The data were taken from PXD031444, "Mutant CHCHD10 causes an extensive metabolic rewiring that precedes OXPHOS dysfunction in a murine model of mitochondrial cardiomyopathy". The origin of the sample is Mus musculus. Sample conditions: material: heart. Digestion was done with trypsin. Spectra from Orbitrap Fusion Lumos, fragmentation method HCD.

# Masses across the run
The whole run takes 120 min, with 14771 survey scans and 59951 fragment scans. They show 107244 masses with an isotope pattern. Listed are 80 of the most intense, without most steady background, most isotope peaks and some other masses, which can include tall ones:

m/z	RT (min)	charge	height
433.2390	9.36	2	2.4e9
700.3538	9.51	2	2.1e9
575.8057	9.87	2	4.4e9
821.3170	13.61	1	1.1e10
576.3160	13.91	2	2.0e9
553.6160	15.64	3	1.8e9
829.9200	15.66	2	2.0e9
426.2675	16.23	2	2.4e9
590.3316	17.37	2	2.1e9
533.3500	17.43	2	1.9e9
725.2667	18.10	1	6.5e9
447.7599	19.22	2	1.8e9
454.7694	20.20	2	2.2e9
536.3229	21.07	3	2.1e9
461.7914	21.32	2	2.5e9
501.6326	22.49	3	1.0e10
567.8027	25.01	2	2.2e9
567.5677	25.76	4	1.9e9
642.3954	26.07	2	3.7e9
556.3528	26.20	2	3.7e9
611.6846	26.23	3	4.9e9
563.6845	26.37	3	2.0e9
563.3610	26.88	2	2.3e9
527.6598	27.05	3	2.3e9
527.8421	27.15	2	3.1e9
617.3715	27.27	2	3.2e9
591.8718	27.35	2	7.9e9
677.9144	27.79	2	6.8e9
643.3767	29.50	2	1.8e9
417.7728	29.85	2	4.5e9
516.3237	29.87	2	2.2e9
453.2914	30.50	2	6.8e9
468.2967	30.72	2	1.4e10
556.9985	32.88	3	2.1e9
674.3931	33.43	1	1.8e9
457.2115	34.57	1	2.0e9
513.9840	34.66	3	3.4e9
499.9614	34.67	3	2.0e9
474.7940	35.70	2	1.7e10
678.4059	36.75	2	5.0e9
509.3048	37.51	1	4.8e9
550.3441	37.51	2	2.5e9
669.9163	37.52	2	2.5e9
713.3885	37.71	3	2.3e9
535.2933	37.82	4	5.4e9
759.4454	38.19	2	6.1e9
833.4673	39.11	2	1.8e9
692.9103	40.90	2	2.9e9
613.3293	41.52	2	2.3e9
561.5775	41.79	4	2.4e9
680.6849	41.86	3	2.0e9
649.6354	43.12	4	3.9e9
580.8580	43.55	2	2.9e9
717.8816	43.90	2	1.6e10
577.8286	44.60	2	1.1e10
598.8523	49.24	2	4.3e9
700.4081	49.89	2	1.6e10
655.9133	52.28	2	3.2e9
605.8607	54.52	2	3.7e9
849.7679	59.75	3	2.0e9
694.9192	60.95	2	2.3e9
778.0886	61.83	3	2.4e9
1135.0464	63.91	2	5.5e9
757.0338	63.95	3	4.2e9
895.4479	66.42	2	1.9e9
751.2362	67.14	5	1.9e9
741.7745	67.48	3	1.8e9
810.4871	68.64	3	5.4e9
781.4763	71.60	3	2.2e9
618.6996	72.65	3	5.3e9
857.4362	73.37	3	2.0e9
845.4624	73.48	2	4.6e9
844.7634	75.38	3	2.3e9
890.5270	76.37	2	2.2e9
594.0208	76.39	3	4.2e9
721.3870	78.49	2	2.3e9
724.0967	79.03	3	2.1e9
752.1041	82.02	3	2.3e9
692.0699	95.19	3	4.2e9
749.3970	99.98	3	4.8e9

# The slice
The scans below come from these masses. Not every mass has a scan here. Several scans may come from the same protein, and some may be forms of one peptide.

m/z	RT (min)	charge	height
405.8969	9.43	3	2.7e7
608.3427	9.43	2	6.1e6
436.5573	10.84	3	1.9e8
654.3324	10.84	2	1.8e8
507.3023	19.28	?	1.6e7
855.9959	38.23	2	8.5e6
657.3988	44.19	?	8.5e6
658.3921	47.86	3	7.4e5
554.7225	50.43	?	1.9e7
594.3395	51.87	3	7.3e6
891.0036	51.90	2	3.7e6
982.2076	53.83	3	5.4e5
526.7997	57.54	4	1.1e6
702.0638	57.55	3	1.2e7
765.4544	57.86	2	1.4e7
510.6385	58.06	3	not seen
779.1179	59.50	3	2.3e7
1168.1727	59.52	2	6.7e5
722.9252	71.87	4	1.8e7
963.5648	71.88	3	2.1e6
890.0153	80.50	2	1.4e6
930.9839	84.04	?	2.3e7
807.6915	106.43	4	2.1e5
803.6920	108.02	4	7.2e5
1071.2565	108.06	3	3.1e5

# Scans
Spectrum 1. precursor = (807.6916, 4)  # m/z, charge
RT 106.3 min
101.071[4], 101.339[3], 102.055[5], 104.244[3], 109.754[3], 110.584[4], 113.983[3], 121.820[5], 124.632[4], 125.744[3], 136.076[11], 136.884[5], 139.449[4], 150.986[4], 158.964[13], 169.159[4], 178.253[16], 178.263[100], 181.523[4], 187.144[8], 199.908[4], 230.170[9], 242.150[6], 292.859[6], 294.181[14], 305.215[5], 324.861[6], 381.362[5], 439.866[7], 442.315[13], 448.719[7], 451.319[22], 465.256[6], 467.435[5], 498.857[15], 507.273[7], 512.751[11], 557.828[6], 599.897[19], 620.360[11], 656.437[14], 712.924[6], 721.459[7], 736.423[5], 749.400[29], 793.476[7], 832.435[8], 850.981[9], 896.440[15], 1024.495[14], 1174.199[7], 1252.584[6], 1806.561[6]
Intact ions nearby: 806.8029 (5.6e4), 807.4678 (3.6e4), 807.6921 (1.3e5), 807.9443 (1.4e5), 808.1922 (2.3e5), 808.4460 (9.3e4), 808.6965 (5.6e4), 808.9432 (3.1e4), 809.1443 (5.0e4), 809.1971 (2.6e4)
Fragment matches: 101.071 imm. Q | 102.055 imm. E | 136.076 imm. Y | 305.215 cleaved tag | 442.315 y2(2+) | 451.319 y1 | 498.857 y3(2+) | 507.273 b2 | 599.897 y5(2+) | 620.360 b3 | 656.437 y6(2+) | 749.400 b4 | 832.435 b5-CH4SO | 896.440 b5 | 1024.495 b6
Call: [TMTpro]-SDLEM[Oxidation]QYETLQEELMALK[TMTpro]K[TMTpro]
Assignment confidence: almost certain

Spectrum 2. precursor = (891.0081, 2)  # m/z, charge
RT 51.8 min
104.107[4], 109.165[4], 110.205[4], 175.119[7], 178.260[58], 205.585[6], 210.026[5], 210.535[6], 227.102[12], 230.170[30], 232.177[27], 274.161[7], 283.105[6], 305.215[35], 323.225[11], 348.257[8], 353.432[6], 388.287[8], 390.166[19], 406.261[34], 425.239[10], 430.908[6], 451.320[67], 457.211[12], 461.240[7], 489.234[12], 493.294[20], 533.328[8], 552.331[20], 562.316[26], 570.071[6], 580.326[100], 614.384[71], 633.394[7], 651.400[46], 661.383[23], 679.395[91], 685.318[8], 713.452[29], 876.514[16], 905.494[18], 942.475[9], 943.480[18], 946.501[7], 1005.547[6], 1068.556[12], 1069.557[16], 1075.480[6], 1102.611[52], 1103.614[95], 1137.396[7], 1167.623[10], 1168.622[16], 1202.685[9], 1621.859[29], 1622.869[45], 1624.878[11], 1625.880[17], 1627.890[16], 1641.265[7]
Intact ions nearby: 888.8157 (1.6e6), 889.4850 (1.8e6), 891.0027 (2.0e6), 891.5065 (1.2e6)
Fragment matches: 227.102 PE internal | 305.215 cleaved tag | 390.166 PEY internal | 406.261 b1 | 451.320 y1 | 489.234 VPEY internal | 493.294 b2 | 552.331 a3 | 562.316 b3-H2O | 580.326 b3 | 614.384 y2 | 651.400 a4 | 661.383 b4-H2O | 679.395 b4 | 713.452 y3 | 876.514 y4 | 905.494 b6 | 1068.556 b7 | 1102.611 y6 | 1167.623 b8
Call: [TMTpro]-TSSVPEYVYK[TMTpro]
Assignment confidence: almost certain

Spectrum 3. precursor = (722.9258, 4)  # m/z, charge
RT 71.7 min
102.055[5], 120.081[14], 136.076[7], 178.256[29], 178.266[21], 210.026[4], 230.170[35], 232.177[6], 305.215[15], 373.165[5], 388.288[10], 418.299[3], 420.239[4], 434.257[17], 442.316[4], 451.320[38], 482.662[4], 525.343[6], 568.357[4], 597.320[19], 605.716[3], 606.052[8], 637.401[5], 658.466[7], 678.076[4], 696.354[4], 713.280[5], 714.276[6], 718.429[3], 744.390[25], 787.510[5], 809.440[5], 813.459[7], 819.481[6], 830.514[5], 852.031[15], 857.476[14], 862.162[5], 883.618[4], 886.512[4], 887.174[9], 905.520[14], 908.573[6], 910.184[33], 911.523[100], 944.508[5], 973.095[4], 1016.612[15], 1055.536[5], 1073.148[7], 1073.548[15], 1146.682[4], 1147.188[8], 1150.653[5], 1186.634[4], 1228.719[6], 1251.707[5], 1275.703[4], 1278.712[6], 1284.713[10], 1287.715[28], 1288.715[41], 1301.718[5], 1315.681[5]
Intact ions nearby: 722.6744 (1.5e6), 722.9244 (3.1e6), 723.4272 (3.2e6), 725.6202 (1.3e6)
Fragment matches: 102.055 imm. E | 120.081 imm. F | 136.076 imm. Y | 305.215 cleaved tag | 434.257 b1 | 442.316 y2(2+) | 451.320 y1 | 525.343 y5(3+) | 568.357 y6(3+) | 597.320 b2 | 606.052 y7(3+) | 658.466 y3(2+) | 678.076 y9(3+) | 718.429 parent-H2O(4+) | 744.390 b3 | 787.510 y5(2+) | 813.459 b12(3+) | 852.031 y6(2+) | 857.476 b4 | 883.618 y2 | 908.573 y7(2+) | 944.508 b5 | 973.095 y8(2+) | 1016.612 y9(2+) | 1055.536 b6-H2O | 1073.148 y10(2+) | 1073.548 b6 | 1146.682 y11(2+) | 1147.188 y11(2+) iso1 | 1186.634 b7 | 1315.681 b8
Call: [TMTpro]-EYFLSEIEEEK[TMTpro]K[TMTpro]K[TMTpro]
Assignment confidence: almost certain

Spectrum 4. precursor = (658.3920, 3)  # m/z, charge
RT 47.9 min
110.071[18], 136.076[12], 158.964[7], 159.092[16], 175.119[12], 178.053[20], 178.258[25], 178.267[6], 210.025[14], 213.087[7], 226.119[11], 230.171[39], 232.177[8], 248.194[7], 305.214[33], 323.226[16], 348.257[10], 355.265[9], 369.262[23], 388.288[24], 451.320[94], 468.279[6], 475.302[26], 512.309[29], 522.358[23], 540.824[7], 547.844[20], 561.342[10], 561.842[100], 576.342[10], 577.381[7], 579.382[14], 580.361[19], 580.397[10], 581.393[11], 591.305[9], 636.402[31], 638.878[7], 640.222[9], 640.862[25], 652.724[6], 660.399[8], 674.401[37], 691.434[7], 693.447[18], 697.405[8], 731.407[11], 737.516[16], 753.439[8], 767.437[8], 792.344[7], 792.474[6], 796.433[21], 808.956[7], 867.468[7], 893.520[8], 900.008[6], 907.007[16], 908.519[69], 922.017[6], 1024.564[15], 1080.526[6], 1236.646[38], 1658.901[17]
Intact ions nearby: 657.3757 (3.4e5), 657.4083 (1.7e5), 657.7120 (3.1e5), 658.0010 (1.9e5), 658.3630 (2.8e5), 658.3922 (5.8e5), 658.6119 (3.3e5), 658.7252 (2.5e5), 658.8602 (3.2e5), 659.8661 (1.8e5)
Fragment matches: 305.214 cleaved tag | 369.262 b1(2+) | 451.320 y1 | 475.302 b3(2+) | 540.824 b4(2+) | 576.342 b5(2+) | 580.361 y2 | 640.862 b6(2+) | 693.447 y3 | 697.405 b7(2+) | 737.516 b1 | 893.520 y5 | 1024.564 y6 | 1236.646 y8
Call: [TMTpro]-K[TMTpro]PDMAEIEK[TMTpro]
Assignment confidence: almost certain

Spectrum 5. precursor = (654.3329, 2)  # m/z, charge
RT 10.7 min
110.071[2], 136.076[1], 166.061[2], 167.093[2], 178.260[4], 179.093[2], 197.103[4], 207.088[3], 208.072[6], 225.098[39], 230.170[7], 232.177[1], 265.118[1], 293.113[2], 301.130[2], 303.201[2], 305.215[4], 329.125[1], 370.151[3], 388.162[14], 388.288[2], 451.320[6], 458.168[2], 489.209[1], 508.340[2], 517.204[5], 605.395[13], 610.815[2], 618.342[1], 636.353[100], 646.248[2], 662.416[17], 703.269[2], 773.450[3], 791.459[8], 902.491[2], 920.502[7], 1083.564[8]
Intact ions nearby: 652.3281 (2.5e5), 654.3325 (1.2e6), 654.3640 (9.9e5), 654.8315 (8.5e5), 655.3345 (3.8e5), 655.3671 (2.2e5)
Fragment matches: 110.071 imm. H | 136.076 imm. Y | 197.103 a2 | 207.088 b2-H2O | 225.098 b2 | 265.118 YE-CO internal | 293.113 YE internal | 301.130 HY internal | 305.215 cleaved tag | 370.151 b3-H2O | 388.162 b3 | 451.320 y1 | 489.209 a4 | 508.340 y2 | 517.204 b4 | 605.395 y3 | 610.815 y8(2+) | 646.248 b5 | 662.416 y4 | 703.269 b6 | 773.450 y5-H2O | 791.459 y5 | 902.491 y6-H2O | 920.502 y6 | 1083.564 y7
Call: SHYEEGPGK[TMTpro]
Assignment confidence: almost certain

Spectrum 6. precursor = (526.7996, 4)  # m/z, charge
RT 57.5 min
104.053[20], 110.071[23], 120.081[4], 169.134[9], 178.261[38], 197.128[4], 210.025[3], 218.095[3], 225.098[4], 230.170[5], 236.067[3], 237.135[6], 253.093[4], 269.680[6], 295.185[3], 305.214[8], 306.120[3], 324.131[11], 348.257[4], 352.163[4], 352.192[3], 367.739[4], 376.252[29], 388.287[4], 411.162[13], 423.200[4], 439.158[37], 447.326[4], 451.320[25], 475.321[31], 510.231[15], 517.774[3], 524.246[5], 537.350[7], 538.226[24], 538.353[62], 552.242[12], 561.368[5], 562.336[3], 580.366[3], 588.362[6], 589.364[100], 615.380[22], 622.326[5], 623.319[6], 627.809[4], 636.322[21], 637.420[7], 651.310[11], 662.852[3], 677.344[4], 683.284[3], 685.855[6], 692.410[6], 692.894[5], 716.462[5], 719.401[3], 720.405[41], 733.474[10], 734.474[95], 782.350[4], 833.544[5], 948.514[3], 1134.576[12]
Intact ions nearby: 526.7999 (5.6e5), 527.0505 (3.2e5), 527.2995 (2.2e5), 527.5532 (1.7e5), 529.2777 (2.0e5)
Fragment matches: 104.053 imm. M | 110.071 imm. H | 169.134 VP-CO internal | 197.128 VP internal | 225.098 DH-CO internal | 237.135 HV internal | 253.093 DH internal | 269.680 y2(2+) | 305.214 cleaved tag | 324.131 ADH internal | 348.257 a1 | 352.163 DHV internal | 367.739 y4(2+) | 376.252 b1 | 423.200 ADHV internal | 439.158 DADH internal | 447.326 a2 | 451.320 y1 | 475.321 b2 | 538.353 y2 | 561.368 a3 | 589.364 b3 | 627.809 b9-NH3(2+) | 636.322 b9(2+) | 637.420 y3 | 677.344 b10-NH3(2+) | 685.855 b10(2+) | 692.410 a4 | 692.894 y10(2+) | 716.462 y4-H2O | 720.405 b4 | 734.474 y4 | 833.544 y5 | 948.514 b6 | 1134.576 b8
Call: [TMTpro]-AVNMLDADHVPVSK[TMTpro]
Assignment confidence: almost certain

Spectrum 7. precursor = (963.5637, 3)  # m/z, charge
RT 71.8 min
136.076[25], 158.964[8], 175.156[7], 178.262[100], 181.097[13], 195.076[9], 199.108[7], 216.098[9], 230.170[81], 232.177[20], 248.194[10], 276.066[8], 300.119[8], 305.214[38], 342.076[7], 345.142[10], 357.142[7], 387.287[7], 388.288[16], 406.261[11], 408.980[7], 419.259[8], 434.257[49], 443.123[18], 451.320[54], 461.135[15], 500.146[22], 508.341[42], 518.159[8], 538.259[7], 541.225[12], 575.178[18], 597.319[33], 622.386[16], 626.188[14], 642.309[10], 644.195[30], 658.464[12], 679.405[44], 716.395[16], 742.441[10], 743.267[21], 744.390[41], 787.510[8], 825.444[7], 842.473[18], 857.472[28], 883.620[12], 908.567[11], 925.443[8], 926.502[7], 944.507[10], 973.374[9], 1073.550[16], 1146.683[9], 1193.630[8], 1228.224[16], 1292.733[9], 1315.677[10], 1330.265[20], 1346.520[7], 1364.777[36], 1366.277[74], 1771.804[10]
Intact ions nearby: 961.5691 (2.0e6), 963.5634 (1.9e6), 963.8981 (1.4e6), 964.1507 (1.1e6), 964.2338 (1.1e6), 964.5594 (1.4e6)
The same neutral mass as scan 3, at another charge and at about the same time. The peaks in common include that scan's b6, b8, y1, y2, y3(2+), y5(2+), y7(2+) and y11(2+).
Fragment matches: 136.076 imm. Y | 305.214 cleaved tag | 406.261 a1 | 434.257 b1 | 451.320 y1 | 597.319 b2 | 658.464 y3(2+) | 716.395 a3 | 744.390 b3 | 787.510 y5(2+) | 857.472 b4 | 883.620 y2 | 908.567 y7(2+) | 926.502 b5-H2O | 944.507 b5 | 1073.550 b6 | 1146.683 y11(2+) | 1228.224 y12(2+) | 1315.677 b8
Call: [TMTpro]-EYFLSEIEEEK[TMTpro]K[TMTpro]K[TMTpro]
Assignment confidence: almost certain

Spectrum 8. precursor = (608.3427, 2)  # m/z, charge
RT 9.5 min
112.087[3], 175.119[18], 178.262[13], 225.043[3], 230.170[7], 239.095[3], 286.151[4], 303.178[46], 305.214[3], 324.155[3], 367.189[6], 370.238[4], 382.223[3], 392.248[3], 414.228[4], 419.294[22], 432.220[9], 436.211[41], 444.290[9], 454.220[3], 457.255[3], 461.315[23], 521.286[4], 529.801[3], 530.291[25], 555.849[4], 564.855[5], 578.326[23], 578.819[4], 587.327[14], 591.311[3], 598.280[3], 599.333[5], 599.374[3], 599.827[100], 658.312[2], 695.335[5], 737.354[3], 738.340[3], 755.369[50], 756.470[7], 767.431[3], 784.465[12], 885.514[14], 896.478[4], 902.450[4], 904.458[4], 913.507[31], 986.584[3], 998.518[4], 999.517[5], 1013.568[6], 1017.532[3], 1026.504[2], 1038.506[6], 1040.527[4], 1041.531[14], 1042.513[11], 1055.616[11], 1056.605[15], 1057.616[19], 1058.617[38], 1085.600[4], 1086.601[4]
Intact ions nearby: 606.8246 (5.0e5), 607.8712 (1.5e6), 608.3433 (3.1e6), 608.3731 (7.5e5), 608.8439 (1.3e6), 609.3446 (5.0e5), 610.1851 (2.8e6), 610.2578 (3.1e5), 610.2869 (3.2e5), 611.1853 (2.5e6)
Fragment matches: 112.087 imm. R-NH3 | 175.119 y1 | 286.151 y2-NH3 | 303.178 y2 | 305.214 cleaved tag | 324.155 PPE internal | 432.220 y3 | 457.255 b5(2+) | 461.315 b1 | 521.286 b6(2+) | 599.333 parent-H2O(2+) | 599.827 parent-NH3(2+) | 658.312 y5 | 737.354 y6-H2O | 738.340 y6-NH3 | 755.369 y6 | 756.470 a4 | 767.431 b4-NH3 | 784.465 b4 | 885.514 a5 | 896.478 b5-NH3 | 913.507 b5
Call: [TMTpro]-RPPEEQR
Assignment confidence: highly likely

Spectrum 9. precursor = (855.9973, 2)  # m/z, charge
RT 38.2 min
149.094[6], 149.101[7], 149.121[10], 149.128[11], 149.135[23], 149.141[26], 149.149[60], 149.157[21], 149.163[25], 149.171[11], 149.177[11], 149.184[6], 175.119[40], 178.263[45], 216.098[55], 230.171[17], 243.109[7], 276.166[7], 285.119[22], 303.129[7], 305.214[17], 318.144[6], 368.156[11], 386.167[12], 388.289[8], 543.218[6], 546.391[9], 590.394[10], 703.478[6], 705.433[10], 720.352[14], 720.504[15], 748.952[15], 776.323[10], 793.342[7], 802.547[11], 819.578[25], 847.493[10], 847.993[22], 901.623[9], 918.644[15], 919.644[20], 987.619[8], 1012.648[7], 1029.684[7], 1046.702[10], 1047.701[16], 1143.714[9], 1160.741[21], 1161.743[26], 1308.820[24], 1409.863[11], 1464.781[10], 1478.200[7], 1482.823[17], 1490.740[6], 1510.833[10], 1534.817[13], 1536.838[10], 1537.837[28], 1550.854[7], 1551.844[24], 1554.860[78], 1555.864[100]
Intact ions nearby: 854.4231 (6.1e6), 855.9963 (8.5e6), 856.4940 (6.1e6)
Fragment matches: 175.119 y1 | 216.098 b2 | 285.119 b3-H2O | 303.129 b3 | 305.214 cleaved tag | 386.167 b4-H2O | 590.394 y2-NH3 | 703.478 y3-NH3 | 720.504 y3 | 776.323 b7-NH3 | 793.342 b7 | 802.547 y4-NH3 | 819.578 y4 | 901.623 y5-NH3 | 918.644 y5 | 1029.684 y6-NH3 | 1046.702 y6 | 1143.714 y7-NH3 | 1160.741 y7 | 1161.743 y7 iso1
Call: TNSTFNQVVLK[TMTpro]R
Assignment confidence: almost certain

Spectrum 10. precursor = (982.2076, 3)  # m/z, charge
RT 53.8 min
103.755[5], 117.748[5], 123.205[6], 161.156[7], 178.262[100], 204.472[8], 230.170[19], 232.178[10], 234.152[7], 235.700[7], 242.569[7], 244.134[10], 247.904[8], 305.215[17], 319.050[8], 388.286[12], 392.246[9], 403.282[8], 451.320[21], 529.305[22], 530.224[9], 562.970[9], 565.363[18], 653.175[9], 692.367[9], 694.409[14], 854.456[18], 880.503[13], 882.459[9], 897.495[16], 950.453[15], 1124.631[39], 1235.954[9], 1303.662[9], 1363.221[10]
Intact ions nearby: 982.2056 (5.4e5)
Fragment matches: 305.215 cleaved tag | 392.246 b1 | 451.320 y1 | 529.305 b2 | 565.363 y2 | 692.367 b3 | 694.409 y3 | 854.456 b10(2+) | 880.503 y5 | 950.453 b5 | 1124.631 y7
Call: [TMTpro]-SHYEEGPGK[TMTpro]NLPFSVENK[TMTpro]
Assignment confidence: almost certain

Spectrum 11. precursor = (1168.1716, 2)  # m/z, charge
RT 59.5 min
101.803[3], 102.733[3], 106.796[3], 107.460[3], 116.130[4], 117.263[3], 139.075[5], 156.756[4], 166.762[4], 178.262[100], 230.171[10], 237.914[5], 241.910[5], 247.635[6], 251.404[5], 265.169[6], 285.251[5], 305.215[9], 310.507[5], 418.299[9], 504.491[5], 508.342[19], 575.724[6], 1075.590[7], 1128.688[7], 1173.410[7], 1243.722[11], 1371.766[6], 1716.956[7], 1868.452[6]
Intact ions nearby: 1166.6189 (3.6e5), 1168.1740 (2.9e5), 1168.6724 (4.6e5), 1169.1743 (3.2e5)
Fragment matches: 305.215 cleaved tag | 418.299 b1 | 508.342 y2 | 1075.590 y7-NH3 | 1128.688 b4 | 1243.722 b5
Call: [TMTpro]-LYK[TMTpro]DDQLLDDGK[TMTpro]
Assignment confidence: highly likely

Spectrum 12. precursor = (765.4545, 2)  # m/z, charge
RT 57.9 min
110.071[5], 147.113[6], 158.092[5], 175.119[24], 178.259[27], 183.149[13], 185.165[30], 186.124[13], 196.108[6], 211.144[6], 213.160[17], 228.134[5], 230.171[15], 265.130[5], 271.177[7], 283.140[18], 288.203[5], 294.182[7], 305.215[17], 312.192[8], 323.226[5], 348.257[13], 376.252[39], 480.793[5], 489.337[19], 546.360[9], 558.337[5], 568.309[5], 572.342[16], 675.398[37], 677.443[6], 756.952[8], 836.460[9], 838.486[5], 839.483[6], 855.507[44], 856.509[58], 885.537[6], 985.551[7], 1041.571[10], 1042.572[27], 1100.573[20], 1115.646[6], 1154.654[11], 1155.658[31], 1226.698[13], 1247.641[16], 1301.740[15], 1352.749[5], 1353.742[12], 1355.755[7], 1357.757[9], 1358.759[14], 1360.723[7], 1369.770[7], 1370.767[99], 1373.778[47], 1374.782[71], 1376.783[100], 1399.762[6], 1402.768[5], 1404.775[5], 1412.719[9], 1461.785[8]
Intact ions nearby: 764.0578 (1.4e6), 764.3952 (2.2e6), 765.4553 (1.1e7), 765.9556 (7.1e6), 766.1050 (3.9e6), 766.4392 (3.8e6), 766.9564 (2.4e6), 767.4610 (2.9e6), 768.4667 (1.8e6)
Fragment matches: 158.092 y1-NH3 | 175.119 y1 | 271.177 y2-NH3 | 288.203 y2 | 305.215 cleaved tag | 348.257 a1 | 376.252 b1 | 489.337 b2 | 546.360 b3 | 558.337 y5 | 568.309 PLSAAQ internal | 675.398 b4 | 838.486 y8-NH3 | 839.483 y8-NH3 iso1 | 855.507 y8 | 885.537 b6 | 1041.571 y10 | 1154.654 y11
Call: [TMTpro]-ALGEPLSAAQLR
Assignment confidence: almost certain

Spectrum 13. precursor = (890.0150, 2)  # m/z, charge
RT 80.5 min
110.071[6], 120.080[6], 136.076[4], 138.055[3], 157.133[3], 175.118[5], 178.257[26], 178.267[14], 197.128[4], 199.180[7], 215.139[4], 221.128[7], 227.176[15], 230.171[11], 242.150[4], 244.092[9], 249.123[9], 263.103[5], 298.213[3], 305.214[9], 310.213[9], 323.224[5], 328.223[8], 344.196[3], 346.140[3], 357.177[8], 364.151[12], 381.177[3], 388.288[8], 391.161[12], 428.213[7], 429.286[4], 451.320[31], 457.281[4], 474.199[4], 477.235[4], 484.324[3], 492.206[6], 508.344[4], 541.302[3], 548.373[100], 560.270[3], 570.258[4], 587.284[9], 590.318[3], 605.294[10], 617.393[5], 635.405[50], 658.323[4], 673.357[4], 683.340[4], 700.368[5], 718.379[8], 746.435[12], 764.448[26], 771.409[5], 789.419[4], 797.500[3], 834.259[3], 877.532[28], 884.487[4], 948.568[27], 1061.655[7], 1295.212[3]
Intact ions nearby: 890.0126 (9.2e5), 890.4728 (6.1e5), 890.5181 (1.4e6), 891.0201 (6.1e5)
Fragment matches: 120.080 imm. F | 197.128 LT-H2O internal | 199.180 a2 | 215.139 LT internal | 221.128 TF-CO internal | 227.176 b2 | 242.150 QL internal | 244.092 DQ internal | 249.123 TF internal | 263.103 FD internal | 298.213 LAL internal | 305.214 cleaved tag | 310.213 b3-H2O | 328.223 b3 | 346.140 TFD-H2O internal | 357.177 DQL internal | 364.151 TFD internal | 391.161 FDQ internal | 428.213 DQLA internal | 451.320 y1 | 457.281 b4-H2O | 477.235 LTFD internal | 492.206 TFDQ internal | 548.373 y2 | 590.318 b5 | 617.393 y3-H2O | 635.405 y3 | 700.368 b6-H2O | 718.379 b6 | 746.435 y4-H2O | 764.448 y4 | 877.532 y5 | 884.487 b8-H2O | 948.568 y6 | 1061.655 y7
Call: ILTFDQLALESPK[TMTpro]
Assignment confidence: almost certain

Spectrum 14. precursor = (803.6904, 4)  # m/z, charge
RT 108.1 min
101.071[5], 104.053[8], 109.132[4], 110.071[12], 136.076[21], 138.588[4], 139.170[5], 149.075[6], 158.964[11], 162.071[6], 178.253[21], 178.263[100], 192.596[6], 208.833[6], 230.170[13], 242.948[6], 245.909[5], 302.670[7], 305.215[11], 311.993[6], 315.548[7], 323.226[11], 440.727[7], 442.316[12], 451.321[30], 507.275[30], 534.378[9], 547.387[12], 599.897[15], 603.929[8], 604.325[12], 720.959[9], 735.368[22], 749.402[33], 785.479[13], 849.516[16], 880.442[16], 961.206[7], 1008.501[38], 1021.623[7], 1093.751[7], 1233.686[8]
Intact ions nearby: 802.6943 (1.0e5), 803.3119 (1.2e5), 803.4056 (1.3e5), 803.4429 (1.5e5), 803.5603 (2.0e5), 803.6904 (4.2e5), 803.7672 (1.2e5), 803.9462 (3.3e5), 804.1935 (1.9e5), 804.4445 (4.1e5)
Against scan 1, the neutral mass is about 16.00 Da lighter. Recurring here: that scan's b2, b4, y1, y2(2+) and y5(2+). Shifted by that mass: that scan's b5 to 880.442, b6 to 1008.501.
Fragment matches: 101.071 imm. Q | 104.053 imm. M | 136.076 imm. Y | 305.215 cleaved tag | 442.316 y2(2+) | 451.321 y1 | 507.275 b2 | 534.378 y4(2+) | 599.897 y5(2+) | 720.959 y7(2+) | 749.402 b4 | 785.479 y8(2+) | 849.516 y9(2+) | 880.442 b5 | 1008.501 b6
Call: [TMTpro]-SDLEMQYETLQEELMALK[TMTpro]K[TMTpro]
Assignment confidence: almost certain

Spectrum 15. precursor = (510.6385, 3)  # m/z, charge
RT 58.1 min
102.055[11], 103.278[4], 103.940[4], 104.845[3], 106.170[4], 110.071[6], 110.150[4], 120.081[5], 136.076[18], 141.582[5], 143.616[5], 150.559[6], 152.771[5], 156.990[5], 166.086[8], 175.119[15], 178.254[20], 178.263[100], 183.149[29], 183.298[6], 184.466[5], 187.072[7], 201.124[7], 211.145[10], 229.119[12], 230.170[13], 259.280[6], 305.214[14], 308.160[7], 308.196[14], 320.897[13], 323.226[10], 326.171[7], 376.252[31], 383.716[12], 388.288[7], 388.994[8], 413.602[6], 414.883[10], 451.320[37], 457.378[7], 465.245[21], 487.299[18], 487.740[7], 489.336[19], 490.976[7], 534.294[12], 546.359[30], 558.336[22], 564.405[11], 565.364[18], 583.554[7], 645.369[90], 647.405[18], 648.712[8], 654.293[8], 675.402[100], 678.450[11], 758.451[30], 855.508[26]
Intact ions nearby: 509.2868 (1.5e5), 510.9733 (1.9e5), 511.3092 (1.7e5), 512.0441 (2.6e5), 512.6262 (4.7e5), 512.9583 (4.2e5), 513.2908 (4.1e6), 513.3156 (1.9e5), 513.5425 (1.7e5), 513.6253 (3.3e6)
The same neutral mass as scan 12, in a different charge state and at about the same time. Recurring here: scan 12's b1, b2, b3, b4, y1, y5 and y8.
Fragment matches: 102.055 imm. E | 175.119 y1 | 305.214 cleaved tag | 376.252 b1 | 487.299 y4 | 489.336 b2 | 546.359 b3 | 558.336 y5 | 645.369 y6 | 647.405 a4 | 675.402 b4 | 758.451 y7 | 855.508 y8
Call: [TMTpro]-ALGEPLSAAQLR
Assignment confidence: almost certain

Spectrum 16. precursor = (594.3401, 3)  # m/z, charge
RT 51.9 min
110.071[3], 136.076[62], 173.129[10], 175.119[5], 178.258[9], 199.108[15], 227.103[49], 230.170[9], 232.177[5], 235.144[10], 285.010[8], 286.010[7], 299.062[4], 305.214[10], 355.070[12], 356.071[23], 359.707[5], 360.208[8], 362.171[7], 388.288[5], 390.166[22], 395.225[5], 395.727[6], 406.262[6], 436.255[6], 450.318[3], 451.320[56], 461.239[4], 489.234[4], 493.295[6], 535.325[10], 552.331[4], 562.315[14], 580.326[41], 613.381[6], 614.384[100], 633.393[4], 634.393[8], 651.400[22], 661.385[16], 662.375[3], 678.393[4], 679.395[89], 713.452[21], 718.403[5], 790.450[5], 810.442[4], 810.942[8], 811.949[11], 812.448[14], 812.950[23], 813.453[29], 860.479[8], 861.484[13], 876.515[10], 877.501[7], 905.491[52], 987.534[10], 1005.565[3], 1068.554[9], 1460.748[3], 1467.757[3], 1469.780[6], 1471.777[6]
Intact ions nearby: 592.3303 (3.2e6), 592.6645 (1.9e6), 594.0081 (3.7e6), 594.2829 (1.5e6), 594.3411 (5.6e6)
The same neutral mass as scan 2, in a different charge state and at about the same time. The peaks in common include scan 2's b3, b4, b6, b7, y1, y2, y3 and y4.
Fragment matches: 136.076 imm. Y | 199.108 PE-CO internal | 227.103 PE internal | 305.214 cleaved tag | 390.166 PEY internal | 406.262 b1 | 451.320 y1 | 489.234 VPEY internal | 493.295 b2 | 552.331 a3 | 562.315 b3-H2O | 580.326 b3 | 614.384 y2 | 651.400 a4 | 661.385 b4-H2O | 679.395 b4 | 713.452 y3 | 876.515 y4 | 877.501 a6 | 905.491 b6 | 1005.565 y5 | 1068.554 b7
Call: [TMTpro]-TSSVPEYVYK[TMTpro]
Assignment confidence: almost certain

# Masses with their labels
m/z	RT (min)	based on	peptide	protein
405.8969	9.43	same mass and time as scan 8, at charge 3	[TMTpro]-RPPEEQR	Elob
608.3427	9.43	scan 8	[TMTpro]-RPPEEQR	Elob
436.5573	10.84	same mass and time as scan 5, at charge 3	SHYEEGPGK[TMTpro]	Cox7c
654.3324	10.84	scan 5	SHYEEGPGK[TMTpro]	Cox7c
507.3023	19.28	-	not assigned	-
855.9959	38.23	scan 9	TNSTFNQVVLK[TMTpro]R	Rpl18
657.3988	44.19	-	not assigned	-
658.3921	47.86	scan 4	[TMTpro]-K[TMTpro]PDMAEIEK[TMTpro]	Tmsb4x
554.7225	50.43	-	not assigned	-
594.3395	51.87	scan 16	[TMTpro]-TSSVPEYVYK[TMTpro]	Pkp2
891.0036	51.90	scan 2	[TMTpro]-TSSVPEYVYK[TMTpro]	Pkp2
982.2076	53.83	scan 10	[TMTpro]-SHYEEGPGK[TMTpro]NLPFSVENK[TMTpro]	Cox7c
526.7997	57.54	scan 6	[TMTpro]-AVNMLDADHVPVSK[TMTpro]	Pkp2
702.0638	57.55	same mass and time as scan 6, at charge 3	[TMTpro]-AVNMLDADHVPVSK[TMTpro]	Pkp2
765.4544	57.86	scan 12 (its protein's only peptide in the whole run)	[TMTpro]-ALGEPLSAAQLR	Chpt1 (rests on one peptide)
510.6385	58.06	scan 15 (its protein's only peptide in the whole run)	[TMTpro]-ALGEPLSAAQLR	Chpt1 (rests on one peptide)
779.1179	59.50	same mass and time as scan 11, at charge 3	[TMTpro]-LYK[TMTpro]DDQLLDDGK[TMTpro]	Elob
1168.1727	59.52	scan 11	[TMTpro]-LYK[TMTpro]DDQLLDDGK[TMTpro]	Elob
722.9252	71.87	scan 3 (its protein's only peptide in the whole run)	[TMTpro]-EYFLSEIEEEK[TMTpro]K[TMTpro]K[TMTpro]	Klhl41 (rests on one peptide)
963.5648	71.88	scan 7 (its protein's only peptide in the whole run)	[TMTpro]-EYFLSEIEEEK[TMTpro]K[TMTpro]K[TMTpro]	Klhl41 (rests on one peptide)
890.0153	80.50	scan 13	ILTFDQLALESPK[TMTpro]	Rpl18
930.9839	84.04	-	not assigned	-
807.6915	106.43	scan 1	[TMTpro]-SDLEM[Oxidation]QYETLQEELMALK[TMTpro]K[TMTpro]	KRT9 of Homo sapiens (or a close relative), a contaminant
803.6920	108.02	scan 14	[TMTpro]-SDLEMQYETLQEELMALK[TMTpro]K[TMTpro]	KRT9 of Homo sapiens (or a close relative), a contaminant
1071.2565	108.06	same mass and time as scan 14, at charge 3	[TMTpro]-SDLEMQYETLQEELMALK[TMTpro]K[TMTpro]	KRT9 of Homo sapiens (or a close relative), a contaminant

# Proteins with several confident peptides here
- Scans 2, 6 and 16: 2 peptides of Plakophilin-2 (Pkp2, Q9CQ73). These scans cover residues 80-89 and 314-327 of its 795 residues.
- Scans 5 and 10: 2 peptides of Cytochrome c oxidase subunit 7C, mitochondrial (Cox7c, P17665). These scans cover residues 17-34 of its 63 residues.
- Scans 8 and 11: 2 peptides of Elongin-B (Elob, P62869). These scans cover residues 37-55 of its 118 residues.
- Scans 9 and 13: 2 peptides of Large ribosomal subunit protein eL18 (Rpl18, P35980). These scans cover residues 39-50 and 120-132 of its 188 residues.